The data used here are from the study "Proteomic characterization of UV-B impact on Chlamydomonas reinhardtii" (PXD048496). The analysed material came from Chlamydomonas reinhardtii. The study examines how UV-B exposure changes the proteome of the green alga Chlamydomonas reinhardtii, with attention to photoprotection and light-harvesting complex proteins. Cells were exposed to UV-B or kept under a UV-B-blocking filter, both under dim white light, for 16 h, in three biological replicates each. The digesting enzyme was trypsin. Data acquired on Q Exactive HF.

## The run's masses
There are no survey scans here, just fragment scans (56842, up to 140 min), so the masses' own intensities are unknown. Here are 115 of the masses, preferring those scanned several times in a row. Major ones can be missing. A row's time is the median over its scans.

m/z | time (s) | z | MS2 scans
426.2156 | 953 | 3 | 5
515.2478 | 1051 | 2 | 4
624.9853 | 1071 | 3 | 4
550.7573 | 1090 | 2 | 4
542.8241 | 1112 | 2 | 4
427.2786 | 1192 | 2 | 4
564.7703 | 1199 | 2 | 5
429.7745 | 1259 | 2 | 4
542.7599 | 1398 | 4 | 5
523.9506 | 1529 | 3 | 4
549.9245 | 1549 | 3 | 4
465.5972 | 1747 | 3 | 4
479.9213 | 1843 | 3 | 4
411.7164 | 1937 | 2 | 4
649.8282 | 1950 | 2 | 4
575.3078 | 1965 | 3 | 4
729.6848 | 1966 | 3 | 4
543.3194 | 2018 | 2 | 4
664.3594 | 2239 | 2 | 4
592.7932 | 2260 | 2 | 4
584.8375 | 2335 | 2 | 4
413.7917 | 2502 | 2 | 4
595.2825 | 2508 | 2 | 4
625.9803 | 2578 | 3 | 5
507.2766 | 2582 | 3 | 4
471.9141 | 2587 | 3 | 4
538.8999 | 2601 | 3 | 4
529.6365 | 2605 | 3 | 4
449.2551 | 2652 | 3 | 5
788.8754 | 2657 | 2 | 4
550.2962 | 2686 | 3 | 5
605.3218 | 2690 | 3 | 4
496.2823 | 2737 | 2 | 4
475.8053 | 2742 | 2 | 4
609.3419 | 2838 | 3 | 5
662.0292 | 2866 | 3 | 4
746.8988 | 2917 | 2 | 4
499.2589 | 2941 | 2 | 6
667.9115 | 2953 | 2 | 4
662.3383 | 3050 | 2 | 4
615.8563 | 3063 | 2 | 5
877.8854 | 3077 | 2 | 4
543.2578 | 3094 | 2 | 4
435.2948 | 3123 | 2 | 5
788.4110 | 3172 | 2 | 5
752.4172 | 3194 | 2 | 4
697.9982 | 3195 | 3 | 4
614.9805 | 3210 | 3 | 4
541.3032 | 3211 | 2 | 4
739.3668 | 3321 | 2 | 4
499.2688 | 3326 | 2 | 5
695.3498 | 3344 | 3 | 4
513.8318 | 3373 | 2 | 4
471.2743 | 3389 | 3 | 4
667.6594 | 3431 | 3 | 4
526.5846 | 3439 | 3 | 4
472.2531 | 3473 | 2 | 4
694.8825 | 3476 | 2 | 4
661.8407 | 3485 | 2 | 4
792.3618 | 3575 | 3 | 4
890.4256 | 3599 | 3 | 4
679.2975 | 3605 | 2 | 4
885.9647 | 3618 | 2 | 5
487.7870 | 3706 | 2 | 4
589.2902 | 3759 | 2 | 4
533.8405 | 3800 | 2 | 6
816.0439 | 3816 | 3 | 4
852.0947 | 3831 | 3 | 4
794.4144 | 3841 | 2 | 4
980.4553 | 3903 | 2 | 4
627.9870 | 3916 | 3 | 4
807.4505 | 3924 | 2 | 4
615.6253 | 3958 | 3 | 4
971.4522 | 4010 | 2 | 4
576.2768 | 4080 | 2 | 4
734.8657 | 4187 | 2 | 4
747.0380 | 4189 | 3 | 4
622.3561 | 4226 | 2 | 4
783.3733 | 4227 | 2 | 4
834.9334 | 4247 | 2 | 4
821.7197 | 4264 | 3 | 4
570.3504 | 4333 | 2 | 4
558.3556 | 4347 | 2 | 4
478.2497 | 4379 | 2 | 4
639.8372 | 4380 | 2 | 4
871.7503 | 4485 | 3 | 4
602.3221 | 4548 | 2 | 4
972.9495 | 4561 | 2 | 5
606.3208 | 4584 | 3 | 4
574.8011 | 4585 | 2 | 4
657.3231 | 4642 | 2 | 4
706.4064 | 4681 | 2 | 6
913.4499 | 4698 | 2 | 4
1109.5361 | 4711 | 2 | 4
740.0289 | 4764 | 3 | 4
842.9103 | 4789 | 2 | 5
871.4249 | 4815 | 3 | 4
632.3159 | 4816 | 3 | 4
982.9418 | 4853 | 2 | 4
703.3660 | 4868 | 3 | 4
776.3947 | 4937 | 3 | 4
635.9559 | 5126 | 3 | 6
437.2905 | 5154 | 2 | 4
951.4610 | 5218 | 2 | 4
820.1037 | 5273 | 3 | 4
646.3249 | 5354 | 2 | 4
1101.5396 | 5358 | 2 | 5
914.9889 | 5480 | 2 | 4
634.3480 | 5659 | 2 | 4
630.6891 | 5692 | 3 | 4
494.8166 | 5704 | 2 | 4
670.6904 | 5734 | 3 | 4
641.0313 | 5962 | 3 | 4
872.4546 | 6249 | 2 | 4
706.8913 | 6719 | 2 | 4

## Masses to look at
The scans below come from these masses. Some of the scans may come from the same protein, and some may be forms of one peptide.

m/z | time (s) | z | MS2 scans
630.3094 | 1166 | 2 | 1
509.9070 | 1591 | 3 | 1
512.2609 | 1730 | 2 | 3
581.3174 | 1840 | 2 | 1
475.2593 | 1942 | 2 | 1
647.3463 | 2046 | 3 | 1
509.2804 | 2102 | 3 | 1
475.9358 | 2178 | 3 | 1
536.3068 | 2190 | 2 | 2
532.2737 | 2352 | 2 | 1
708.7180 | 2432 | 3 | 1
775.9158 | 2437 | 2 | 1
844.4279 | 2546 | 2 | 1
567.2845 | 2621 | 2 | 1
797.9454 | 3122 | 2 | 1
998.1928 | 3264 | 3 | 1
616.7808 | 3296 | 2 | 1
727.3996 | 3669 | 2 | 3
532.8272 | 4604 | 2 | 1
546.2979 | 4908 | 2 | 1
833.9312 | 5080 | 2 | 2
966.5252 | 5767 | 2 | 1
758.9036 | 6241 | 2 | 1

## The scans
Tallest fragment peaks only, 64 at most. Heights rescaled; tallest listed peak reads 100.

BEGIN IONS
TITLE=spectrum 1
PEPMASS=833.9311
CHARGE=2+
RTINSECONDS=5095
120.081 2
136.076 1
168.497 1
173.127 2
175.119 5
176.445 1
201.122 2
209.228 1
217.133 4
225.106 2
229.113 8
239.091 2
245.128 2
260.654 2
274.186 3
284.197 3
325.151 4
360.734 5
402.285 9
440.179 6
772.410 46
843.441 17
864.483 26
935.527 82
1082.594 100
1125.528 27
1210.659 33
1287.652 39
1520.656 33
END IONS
Fragment matches: no ion series assigned
Candidates: not identified

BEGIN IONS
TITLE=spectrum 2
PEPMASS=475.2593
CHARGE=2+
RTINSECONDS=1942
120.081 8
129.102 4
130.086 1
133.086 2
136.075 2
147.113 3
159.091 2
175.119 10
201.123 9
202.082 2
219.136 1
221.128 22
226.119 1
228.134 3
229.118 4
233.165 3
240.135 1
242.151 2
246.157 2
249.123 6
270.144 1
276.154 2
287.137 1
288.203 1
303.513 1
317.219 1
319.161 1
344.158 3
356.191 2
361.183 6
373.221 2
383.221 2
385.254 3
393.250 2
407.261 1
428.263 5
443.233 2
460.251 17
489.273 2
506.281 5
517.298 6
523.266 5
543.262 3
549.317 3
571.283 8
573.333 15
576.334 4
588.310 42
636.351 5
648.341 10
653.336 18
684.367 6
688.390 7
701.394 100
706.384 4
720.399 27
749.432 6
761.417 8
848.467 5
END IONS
Fragment matches:
  175.119 y1+ +R
  361.183 y3+ +GE
  588.310 y5+ +NI
  701.394 y6+ +L
  848.467 y7+ +F
  249.123 b2+ +TF
  287.137 y2-NH3+
  344.158 y3-NH3+
  571.283 y5-NH3+
  684.367 y6-NH3+
  221.128 a2+
  228.134 internal-LN
  120.081 F immonium
Candidates:
  TFLNIGER - almost certain

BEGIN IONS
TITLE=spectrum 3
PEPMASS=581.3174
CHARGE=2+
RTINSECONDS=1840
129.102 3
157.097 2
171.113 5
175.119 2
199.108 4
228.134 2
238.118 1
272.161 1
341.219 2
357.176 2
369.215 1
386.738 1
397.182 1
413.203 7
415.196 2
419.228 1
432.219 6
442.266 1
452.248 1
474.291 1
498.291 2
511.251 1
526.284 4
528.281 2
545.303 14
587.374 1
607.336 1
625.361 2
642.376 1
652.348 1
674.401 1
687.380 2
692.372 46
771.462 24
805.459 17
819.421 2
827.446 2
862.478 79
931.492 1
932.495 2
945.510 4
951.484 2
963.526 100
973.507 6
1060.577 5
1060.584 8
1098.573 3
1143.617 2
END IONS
Fragment matches:
  175.119 y1+ +R
  432.219 y3+ +QE
  545.303 y4+ +I
  692.372 y5+ +F
  805.459 y6+ +L
  862.478 y7+ +G
  963.526 y8+ +T
  1060.577 y9+ +P
  199.108 b2+ +TP
  357.176 b4+ +TG
  415.196 y3-NH3+
  528.281 y4-NH3+
  945.510 y8-H2O+
  452.248 b5-H2O+
  171.113 a2+
  272.161 a3+
  369.215 internal-PTGL
  419.228 internal-TGLF
Candidates:
  TPTGLFIQER - almost certain

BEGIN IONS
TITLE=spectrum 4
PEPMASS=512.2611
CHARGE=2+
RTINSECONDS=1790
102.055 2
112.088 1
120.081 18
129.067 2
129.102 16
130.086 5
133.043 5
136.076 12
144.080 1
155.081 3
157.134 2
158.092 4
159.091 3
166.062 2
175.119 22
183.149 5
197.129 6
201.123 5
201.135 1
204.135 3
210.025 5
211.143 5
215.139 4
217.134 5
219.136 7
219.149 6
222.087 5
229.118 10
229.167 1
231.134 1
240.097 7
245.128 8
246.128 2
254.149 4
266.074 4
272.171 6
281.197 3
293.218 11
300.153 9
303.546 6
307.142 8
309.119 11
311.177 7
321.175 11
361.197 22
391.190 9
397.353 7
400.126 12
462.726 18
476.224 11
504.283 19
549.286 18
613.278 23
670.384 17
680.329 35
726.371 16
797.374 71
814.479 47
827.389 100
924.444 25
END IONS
Fragment matches:
  321.175 y3+ +SSK
  549.286 y5+ +ID
  680.329 y6+ +M
  827.389 y7+ +F
  924.444 y8+ +P
  462.726 y8++
  197.129 b2+ +VP
  129.102 y1-H2O+
  130.086 y1-NH3+
  120.081 F immonium
Candidates:
  VPFMIDSSK - almost certain

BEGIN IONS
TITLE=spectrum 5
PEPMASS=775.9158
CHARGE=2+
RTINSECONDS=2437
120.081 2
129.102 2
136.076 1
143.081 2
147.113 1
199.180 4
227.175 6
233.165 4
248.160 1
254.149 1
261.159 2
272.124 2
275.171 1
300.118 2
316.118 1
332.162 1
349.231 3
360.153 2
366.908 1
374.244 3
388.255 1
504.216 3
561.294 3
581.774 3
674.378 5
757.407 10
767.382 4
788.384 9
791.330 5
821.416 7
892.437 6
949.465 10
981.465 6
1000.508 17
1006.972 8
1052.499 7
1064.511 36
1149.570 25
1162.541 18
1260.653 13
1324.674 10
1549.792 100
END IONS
Fragment matches:
  147.113 y1+ +K
  275.171 y2+ +Q
  388.255 y3+ +I
  674.378 y6+ +GTQ
  821.416 y7+ +M(+15.99)
  949.465 y9+ +GA
  1064.511 y10+ +D
  227.175 b2+ +II
  374.244 b3+ +F
  129.102 y1-H2O+
  1000.508 y10-CH4SO+
  1260.653 y12-CH4SO+
  199.180 a2+
  120.081 F immonium
Candidates:
  IIFIDGAM(+15.99)GTQIQK - almost certain

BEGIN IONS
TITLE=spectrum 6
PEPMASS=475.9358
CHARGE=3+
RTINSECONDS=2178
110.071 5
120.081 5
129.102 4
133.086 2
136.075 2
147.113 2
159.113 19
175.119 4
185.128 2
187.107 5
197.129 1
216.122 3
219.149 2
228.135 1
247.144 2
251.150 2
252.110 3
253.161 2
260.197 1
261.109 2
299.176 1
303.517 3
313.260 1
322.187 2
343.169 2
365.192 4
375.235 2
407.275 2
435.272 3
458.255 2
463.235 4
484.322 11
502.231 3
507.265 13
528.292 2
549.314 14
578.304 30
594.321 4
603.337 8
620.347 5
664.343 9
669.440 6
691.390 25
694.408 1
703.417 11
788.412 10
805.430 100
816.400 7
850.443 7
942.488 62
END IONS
Fragment matches:
  175.119 y1+ +R
  507.265 y4+ +FQG
  578.304 y5+ +A
  691.390 y6+ +I
  805.430 y7+ +N
  942.488 y8+ +H
  528.292 y9++ +I
  620.347 y11++ +LA
  187.107 b2+ +SV
  343.169 y3-NH3+
  788.412 y7-NH3+
  463.235 y8-NH3++
  159.113 a2+
  185.128 internal-LA
  228.135 internal-NI
  251.150 internal-IH
  252.110 internal-HN
  322.187 internal-AIH
  365.192 internal-IHN
  435.272 internal-LAIH
  110.071 H immonium
  120.081 F immonium
Candidates:
  SVLAIHNIAFQGR - almost certain

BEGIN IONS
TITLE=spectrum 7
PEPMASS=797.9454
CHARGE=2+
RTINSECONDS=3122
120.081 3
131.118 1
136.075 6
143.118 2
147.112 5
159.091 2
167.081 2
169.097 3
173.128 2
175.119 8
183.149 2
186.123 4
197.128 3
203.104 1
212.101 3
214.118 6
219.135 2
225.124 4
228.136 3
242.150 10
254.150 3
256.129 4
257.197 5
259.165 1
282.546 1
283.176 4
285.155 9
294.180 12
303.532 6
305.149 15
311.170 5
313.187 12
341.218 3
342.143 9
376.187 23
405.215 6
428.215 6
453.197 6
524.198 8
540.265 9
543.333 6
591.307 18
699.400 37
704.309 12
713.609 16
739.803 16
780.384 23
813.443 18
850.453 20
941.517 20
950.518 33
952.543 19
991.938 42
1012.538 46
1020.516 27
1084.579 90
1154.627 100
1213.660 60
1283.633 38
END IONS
Fragment matches:
  147.112 y1+ +K
  699.400 y7+
  813.443 y8+ +N
  1154.627 y11+ +LDL
  242.150 b2+ +LQ
  313.187 b3+ +A
  225.124 b2-NH3+
Candidates:
  LQAAGLDLNPEGGLVK - highly likely

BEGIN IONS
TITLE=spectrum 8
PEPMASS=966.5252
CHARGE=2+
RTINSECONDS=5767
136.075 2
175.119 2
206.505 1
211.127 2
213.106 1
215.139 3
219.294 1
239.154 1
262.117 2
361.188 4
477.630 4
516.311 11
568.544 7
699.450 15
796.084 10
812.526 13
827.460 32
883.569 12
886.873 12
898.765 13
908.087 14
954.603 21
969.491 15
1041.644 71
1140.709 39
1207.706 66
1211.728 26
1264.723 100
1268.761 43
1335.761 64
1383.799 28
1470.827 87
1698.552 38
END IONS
Fragment matches:
  175.119 y1+ +R
  699.450 y7+
  812.526 y8+ +L
  883.569 y9+ +A
  954.603 y10+ +A
  1041.644 y11+ +S
  1140.709 y12+ +V
  1211.728 y13+ +A
  1268.761 y14+ +G
  215.139 a2+
  136.075 Y immonium
Candidates:
  EIGYSNGAVSAALGGLLLAR - highly likely
Probable co-eluting peptide: VFNFSAGPAVLPVDVLER [z=2] - b3+ 361.188, y4+ 516.311, y7+ 827.460, y11+ 1207.706, y12+ 1264.723, y13+ 1335.761

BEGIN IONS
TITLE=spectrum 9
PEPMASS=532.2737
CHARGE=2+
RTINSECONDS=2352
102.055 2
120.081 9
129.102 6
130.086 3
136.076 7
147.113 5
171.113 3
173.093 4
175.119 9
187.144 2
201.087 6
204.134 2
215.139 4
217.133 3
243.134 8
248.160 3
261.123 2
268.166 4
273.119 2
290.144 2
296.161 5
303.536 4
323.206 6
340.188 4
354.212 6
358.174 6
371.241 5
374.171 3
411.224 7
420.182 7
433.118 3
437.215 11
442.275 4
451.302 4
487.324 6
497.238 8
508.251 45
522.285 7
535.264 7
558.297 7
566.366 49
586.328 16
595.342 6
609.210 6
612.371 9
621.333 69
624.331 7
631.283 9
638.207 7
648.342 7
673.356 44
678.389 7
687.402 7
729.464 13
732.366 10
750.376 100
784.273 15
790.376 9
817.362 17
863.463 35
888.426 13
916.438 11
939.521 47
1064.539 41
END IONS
Fragment matches:
  175.119 y1+ +R
  290.144 y2+ +D
  437.215 y3+ +F
  508.251 y4+ +A
  621.333 y5+ +L
  750.376 y6+ +E
  863.463 y7+ +I
  201.087 b2+ +EA
  273.119 y2-NH3+
  420.182 y3-NH3+
  732.366 y6-H2O+
  296.161 b3-H2O+
  102.055 a1+
  173.093 a2+
  120.081 F immonium
Candidates:
  EAIELAFDR - almost certain

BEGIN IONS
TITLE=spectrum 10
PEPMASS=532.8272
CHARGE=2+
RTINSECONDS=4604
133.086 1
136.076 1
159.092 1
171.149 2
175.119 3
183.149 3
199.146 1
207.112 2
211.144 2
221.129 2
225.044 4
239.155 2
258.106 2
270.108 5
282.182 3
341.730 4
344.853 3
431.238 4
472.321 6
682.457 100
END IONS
Fragment matches:
  175.119 y1+ +R
  472.321 y4+ +ALL
  682.457 y6+ +PL
  341.730 y6++
  270.108 b3+ +DGP
  183.149 internal-PL-CO
  211.144 internal-PL
  282.182 internal-PLA
Candidates:
  DGPLPLALLR - highly likely

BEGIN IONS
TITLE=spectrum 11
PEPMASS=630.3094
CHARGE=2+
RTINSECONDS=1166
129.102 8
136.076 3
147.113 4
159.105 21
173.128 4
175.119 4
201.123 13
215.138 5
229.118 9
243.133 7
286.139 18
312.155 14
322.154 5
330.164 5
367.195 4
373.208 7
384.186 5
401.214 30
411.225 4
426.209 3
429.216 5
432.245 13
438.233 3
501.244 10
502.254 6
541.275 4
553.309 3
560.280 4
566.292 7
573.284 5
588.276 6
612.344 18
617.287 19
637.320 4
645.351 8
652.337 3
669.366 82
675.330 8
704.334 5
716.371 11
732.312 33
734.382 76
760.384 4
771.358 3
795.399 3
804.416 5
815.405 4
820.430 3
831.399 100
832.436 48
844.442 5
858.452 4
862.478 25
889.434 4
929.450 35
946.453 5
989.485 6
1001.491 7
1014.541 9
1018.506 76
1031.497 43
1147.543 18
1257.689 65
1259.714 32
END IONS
Fragment matches:
  175.119 y1+ +R
  401.214 y3+ +PE
  617.287 y5+ +TD
  732.312 y6+ +D
  1031.497 y9+ +TVV
  229.118 b2+ +DI
  330.164 b3+ +T
  384.186 y3-NH3+
  312.155 b3-H2O+
  411.225 b4-H2O+
  201.123 a2+
Candidates:
  DITVVDTDPER - almost certain

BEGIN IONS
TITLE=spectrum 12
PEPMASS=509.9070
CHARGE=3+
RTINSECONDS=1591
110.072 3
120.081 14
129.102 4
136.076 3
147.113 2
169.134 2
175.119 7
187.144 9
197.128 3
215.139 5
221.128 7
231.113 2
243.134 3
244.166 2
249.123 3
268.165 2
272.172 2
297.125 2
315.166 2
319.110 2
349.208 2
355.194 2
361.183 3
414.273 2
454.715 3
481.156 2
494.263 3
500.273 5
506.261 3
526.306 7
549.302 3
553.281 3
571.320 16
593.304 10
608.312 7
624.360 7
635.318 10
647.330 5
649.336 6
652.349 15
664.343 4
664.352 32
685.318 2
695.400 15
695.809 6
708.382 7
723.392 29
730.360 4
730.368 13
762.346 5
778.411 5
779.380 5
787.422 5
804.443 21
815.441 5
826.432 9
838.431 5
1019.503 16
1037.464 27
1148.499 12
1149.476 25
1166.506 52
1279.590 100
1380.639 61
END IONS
Fragment matches:
  175.119 y1+ +R
  361.183 y3+ +GE
  664.352 y5+ +FR
  779.380 y6+ +D
  454.715 y7++ +E
  1037.464 y8+ +E
  1166.506 y9+ +E
  1279.590 y10+ +L
  1380.639 y11+ +T
  249.123 b2+ +FT
  647.330 y5-NH3+
  762.346 y6-NH3+
  1148.499 y9-H2O+
  1149.476 y9-NH3+
  231.113 b2-H2O+
  221.128 a2+
  187.144 internal-TL-CO
  197.128 internal-TL-H2O
  215.139 internal-TL
  243.134 internal-LE
  120.081 F immonium
Candidates:
  FTLEEEDFRGER - almost certain

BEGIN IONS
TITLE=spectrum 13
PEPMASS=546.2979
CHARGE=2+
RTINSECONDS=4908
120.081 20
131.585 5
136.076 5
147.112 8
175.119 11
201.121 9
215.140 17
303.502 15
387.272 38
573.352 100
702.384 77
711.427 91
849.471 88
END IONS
Fragment matches:
  175.119 y1+ +R
  387.272 y3+ +LV
  573.352 y4+ +W
  702.384 y5+ +E
  849.471 y6+ +F
  215.140 a2+
  120.081 F immonium
Candidates:
  ELFEWLVR - almost certain

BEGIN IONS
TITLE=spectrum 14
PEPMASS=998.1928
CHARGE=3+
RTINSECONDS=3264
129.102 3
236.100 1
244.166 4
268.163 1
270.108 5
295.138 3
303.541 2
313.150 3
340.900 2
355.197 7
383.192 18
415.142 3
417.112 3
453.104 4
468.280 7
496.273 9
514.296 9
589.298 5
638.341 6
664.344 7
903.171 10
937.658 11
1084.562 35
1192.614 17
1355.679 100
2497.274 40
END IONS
Fragment matches:
  244.166 y2+ +PK
  514.296 y6+
  1355.679 y15+
  2497.274 y26+
  268.163 b3+ +IPG
  383.192 b4+ +D
  496.273 b5+ +L
  1084.562 b11+
  129.102 y1-H2O+
  355.197 a4+
  468.280 a5+
  270.108 internal-PGD
  295.138 internal-PNT-H2O
  313.150 internal-PNT
  589.298 internal-PAVSYA
Candidates:
  IPGDLPAVSYAPNTLKPVSASVEGN(+0.98)GAAAPK - about even

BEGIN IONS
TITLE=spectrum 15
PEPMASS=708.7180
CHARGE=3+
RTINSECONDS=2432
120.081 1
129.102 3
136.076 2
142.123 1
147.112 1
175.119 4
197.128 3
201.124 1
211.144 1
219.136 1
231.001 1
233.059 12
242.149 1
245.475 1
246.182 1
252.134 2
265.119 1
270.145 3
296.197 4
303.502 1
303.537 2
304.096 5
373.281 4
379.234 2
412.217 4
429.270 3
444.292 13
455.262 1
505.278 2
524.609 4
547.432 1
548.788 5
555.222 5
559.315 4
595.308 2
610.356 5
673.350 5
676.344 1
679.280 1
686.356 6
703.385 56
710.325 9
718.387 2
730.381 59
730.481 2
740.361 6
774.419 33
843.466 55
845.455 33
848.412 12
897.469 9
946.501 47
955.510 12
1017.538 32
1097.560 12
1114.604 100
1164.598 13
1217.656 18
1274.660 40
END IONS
Fragment matches:
  175.119 y1+ +R
  444.292 y4+ +LGV
  559.315 y5+ +D
  673.350 y6+ +N
  730.381 y7+ +G
  843.466 y8+ +L
  1217.656 y12+
  1274.660 y13+ +G
  955.510 y19++
  897.469 b18++
  946.501 y19-H2O++
  197.128 b2-H2O+
  296.197 b3-H2O+
  1164.598 b12-H2O+
  774.419 b16-H2O++
  201.124 internal-TV
Candidates:
  LTVVQTAHGTSSVLGNDLGVR - almost certain

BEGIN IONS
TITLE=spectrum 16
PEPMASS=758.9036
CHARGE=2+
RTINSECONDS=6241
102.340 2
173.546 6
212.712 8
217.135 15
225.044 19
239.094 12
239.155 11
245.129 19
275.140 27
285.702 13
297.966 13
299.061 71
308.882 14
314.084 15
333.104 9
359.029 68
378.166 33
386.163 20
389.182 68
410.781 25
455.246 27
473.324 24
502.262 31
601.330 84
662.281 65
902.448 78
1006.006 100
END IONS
Fragment matches:
  601.330 y5+
  902.448 y8+ +VSD
  275.140 b2+ +(+27.99)-FV
  389.182 b3+ +N
  502.262 b4+ +L
  245.129 y2-NH3+
Candidates:
  (+27.99)-FVNLLVSDPEISR - about even

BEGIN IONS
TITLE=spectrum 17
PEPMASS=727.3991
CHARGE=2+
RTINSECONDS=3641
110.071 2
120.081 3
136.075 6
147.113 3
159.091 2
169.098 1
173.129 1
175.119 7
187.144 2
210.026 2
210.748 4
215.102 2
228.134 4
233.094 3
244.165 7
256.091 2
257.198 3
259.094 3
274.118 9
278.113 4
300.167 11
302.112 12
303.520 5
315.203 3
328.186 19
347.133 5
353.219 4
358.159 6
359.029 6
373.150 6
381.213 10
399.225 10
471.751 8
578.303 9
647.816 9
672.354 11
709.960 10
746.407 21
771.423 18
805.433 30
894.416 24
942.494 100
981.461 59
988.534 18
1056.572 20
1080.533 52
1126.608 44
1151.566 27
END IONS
Relative to scan 6, the neutral mass is about 28.00 Da heavier. Recurring here: scan 6's y1+, y5+, y7+ and y8+. Moved by the same mass: scan 6's b2+ to 215.102.
Fragment matches:
  175.119 y1+ +R
  578.303 y5+
  805.433 y7+ +NI
  942.494 y8+ +H
  471.751 y8++
  1126.608 y10+ +AI
  215.102 b2+ +(+27.99)-SV
  328.186 b3+ +L
  399.225 b4+ +A
  381.213 b4-H2O+
  110.071 H immonium
  120.081 F immonium
Candidates:
  (+27.99)-SVLAIHNIAFQGR - more likely than not

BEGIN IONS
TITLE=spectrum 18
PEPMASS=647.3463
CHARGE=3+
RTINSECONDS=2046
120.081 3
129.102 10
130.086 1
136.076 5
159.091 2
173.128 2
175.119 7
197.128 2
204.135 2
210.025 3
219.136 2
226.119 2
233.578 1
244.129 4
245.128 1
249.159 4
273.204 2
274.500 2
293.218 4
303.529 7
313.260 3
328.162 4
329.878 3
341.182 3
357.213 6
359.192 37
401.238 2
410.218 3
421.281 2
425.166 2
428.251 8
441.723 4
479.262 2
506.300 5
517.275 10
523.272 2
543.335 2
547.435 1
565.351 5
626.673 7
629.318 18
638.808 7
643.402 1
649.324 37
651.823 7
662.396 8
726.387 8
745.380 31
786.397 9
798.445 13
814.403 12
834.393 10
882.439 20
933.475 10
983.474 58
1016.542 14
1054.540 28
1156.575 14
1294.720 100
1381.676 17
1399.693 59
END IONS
Fragment matches:
  175.119 y1+ +R
  517.275 y4+ +ENV
  745.380 y6+ +VE
  882.439 y7+ +H
  441.723 y7++
  651.823 y11++
  1399.693 y12+ +P
  814.403 y14++ +DL
  428.251 b4+
  1294.720 b12+
  1381.676 y12-H2O+
  244.129 internal-KD
  245.128 internal-PF
  357.213 internal-LKD
  120.081 F immonium
Candidates:
  ALKDLPFTATHVEENVR - almost certain

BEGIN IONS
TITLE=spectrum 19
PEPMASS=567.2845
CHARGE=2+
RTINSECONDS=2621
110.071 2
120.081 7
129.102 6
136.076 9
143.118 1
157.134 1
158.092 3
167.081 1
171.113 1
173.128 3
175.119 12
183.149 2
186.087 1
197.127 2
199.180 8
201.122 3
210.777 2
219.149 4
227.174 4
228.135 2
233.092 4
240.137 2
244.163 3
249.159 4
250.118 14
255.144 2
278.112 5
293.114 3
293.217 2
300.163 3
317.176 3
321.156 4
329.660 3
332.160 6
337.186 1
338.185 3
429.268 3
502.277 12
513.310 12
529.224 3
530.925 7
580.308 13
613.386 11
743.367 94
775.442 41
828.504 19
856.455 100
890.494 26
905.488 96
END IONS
Fragment matches:
  175.119 y1+ +R
  338.185 y2+ +Y
  580.308 y4+ +EL
  743.367 y5+ +Y
  856.455 y6+ +L
  278.112 b2+ +NY
  158.092 y1-NH3+
  321.156 y2-NH3+
  250.118 a2+
  293.114 internal-YE
  136.076 Y immonium
Candidates:
  NYLYELYR - almost certain

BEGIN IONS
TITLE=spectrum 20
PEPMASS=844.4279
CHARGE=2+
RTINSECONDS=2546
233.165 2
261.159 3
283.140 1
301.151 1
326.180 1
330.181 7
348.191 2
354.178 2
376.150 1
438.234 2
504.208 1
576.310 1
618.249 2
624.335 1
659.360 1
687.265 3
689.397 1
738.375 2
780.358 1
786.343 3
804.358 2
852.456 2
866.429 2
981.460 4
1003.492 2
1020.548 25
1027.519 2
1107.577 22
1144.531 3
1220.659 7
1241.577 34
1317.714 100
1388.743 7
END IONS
Fragment matches:
  438.234 y4+
  624.335 y6+ +SV
  738.375 y7+ +N
  866.429 y8+ +Q
  981.460 y9+ +D
  1144.531 y10+ +Y
  1241.577 y11+ +P
  261.159 b2+ +FL
  348.191 b3+ +S
  330.181 b3-H2O+
  233.165 a2+
  283.140 internal-NSV-H2O
  301.151 internal-NSV
  376.150 internal-PYD
  504.208 internal-PYDQ
  618.249 internal-PYDQN
Candidates:
  FLSVPYDQNSVYAGK - highly likely

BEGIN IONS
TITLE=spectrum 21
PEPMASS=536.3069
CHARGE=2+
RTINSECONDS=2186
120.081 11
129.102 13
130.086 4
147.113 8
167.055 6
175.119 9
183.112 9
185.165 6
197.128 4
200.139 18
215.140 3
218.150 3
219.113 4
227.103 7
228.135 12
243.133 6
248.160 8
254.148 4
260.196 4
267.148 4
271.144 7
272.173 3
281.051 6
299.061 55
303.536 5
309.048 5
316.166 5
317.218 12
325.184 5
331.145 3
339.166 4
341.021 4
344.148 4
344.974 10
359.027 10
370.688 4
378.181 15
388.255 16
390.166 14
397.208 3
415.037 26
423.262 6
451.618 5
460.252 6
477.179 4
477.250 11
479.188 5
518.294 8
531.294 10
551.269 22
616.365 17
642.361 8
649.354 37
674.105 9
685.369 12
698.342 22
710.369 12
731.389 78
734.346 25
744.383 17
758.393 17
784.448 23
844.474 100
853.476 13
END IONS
Fragment matches:
  147.113 y1+ +K
  260.196 y2+ +L
  317.218 y3+ +G
  388.255 y4+ +A
  616.365 y6+ +EV
  731.389 y7+ +D
  844.474 y8+ +L
  228.135 b3+ +GAV
  129.102 y1-H2O+
  130.086 y1-NH3+
  200.139 a3+
Candidates:
  GAVLDEVAGLK - almost certain

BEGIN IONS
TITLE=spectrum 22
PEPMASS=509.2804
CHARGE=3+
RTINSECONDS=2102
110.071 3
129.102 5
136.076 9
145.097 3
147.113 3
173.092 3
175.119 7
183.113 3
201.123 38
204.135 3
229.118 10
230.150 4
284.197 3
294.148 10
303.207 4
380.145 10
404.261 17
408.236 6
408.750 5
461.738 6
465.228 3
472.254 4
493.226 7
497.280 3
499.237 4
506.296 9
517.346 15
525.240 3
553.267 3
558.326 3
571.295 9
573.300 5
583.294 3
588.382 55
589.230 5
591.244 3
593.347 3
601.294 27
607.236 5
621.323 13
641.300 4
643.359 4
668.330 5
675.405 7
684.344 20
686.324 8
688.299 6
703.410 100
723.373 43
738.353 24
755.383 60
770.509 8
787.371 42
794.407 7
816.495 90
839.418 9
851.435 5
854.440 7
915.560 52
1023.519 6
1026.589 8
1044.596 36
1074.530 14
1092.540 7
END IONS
Fragment matches:
  147.113 y1+ +K
  204.135 y2+ +G
  303.207 y3+ +V
  675.405 y7+
  472.254 b4+
  601.294 b5+ +E
  738.353 b6+ +H
  851.435 b7+ +L
  461.738 b8++ +A
  1023.519 b9+ +T
  129.102 y1-H2O+
  1092.540 b10-H2O+
  573.300 a5+
  110.071 H immonium
Candidates:
  RSDIEHLATSLVGK - highly likely

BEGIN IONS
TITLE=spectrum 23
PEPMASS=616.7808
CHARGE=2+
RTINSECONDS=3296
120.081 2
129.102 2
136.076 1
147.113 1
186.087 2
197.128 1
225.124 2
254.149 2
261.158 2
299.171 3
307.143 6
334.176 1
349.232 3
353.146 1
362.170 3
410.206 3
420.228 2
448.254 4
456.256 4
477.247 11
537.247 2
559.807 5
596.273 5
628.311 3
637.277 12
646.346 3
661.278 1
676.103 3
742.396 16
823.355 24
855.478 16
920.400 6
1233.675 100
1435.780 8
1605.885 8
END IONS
Fragment matches:
  147.113 y1+ +K
  307.143 y2+ +C(+57.02)
  420.228 y3+ +L
  477.247 y4+ +G
  637.277 y5+ +C(+57.02)
  823.355 y6+ +W
  225.124 b2+ +(-17.03)-QL
  410.206 b4+ +GQ
  596.273 b5+ +W
  129.102 y1-H2O+
  197.128 a2+
  254.149 a3+
  299.171 internal-LGQ
Candidates:
  (-17.03)-QLGQWC(+57.02)GLC(+57.02)K - almost certain

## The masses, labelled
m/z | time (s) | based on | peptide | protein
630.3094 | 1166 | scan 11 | DITVVDTDPER | riboflavin kinase (A0A2K3E6B3)
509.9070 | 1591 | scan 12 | FTLEEEDFRGER | methionine synthase (A0A2K3DLZ7)
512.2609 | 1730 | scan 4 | VPFMIDSSK | methionine synthase (A0A2K3DLZ7)
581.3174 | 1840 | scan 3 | TPTGLFIQER | Phosphoglycerate mutase (A0A2K3DQE1)
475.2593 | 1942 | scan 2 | TFLNIGER | methionine synthase (A0A2K3DLZ7)
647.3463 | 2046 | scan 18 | ALKDLPFTATHVEENVR | Phosphoglycerate mutase (A0A2K3DQE1)
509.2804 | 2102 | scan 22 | RSDIEHLATSLVGK | SF-assemblin (Q39618)
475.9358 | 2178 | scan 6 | SVLAIHNIAFQGR | Starch synthase, chloroplastic/amyloplastic (A0A2K3CQC6)
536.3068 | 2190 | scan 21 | GAVLDEVAGLK | SF-assemblin (Q39618)
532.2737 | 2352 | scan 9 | EAIELAFDR | Uncharacterized protein (A8IKQ9)
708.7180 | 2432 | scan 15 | LTVVQTAHGTSSVLGNDLGVR | riboflavin kinase (A0A2K3E6B3)
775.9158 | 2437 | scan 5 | IIFIDGAM(+15.99)GTQIQK | methionine synthase (A0A2K3DLZ7)
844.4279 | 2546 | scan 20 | FLSVPYDQNSVYAGK | Starch synthase, chloroplastic/amyloplastic (A0A2K3CQC6)
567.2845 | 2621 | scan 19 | NYLYELYR | Uncharacterized protein (A8IKQ9)
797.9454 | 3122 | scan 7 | LQAAGLDLNPEGGLVK | 2-oxoadipate dioxygenase/decarboxylase (A0A2K3DKL5)
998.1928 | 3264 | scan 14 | IPGDLPAVSYAPNTLKPVSASVEGN(+0.98)GAAAPK (uncertain) | Starch synthase, chloroplastic/amyloplastic (A0A2K3CQC6), if the peptide is right
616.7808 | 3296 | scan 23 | (-17.03)-QLGQWC(+57.02)GLC(+57.02)K | 40S ribosomal protein S12 (A8J9T0)
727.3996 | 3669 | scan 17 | (+27.99)-SVLAIHNIAFQGR (uncertain) | Starch synthase, chloroplastic/amyloplastic (A0A2K3CQC6), if the peptide is right
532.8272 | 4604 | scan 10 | DGPLPLALLR | EF-hand domain-containing protein (A0A2K3DRD3)
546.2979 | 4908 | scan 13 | ELFEWLVR | G10 protein (A0A2K3DAL7)
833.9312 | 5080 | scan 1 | unassigned | -
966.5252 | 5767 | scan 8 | EIGYSNGAVSAALGGLLLAR | Uncharacterized protein (A0A2K3DL49)
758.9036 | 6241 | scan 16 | (+27.99)-FVNLLVSDPEISR (only a guess) | methionine synthase (A0A2K3DLZ7), if the peptide is right

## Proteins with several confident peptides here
- Scans 2, 4, 5 and 12: 4 peptides of methionine synthase (CHLRE_06g250902v5, A0A2K3DLZ7). These scans cover residues 84-109, 431-438 and 505-513 of its 2453 residues. Scan 16 may belong here too.
- Scans 3 and 18: 2 peptides of Phosphoglycerate mutase (CHLRE_06g293150v5, A0A2K3DQE1). These scans cover residues 55-64 and 192-208 of its 350 residues.
- Scans 6 and 20: 2 peptides of Starch synthase, chloroplastic/amyloplastic (CHLRE_17g721500v5, A0A2K3CQC6). These scans cover residues 241-253 and 366-380 of its 726 residues. Scans 14 and 17 may belong here too.
- Scans 9 and 19: 2 peptides of Uncharacterized protein (CHLRE_12g510850v5, A8IKQ9). These scans cover residues 100-107 and 114-122 of its 279 residues.
- Scans 11 and 15: 2 peptides of riboflavin kinase (CHLRE_01g025250v5, A0A2K3E6B3). These scans cover residues 100-131 of its 390 residues.
- Scans 21 and 22: 2 peptides of SF-assemblin (Q39618). These scans cover residues 145-158 and 229-239 of its 276 residues.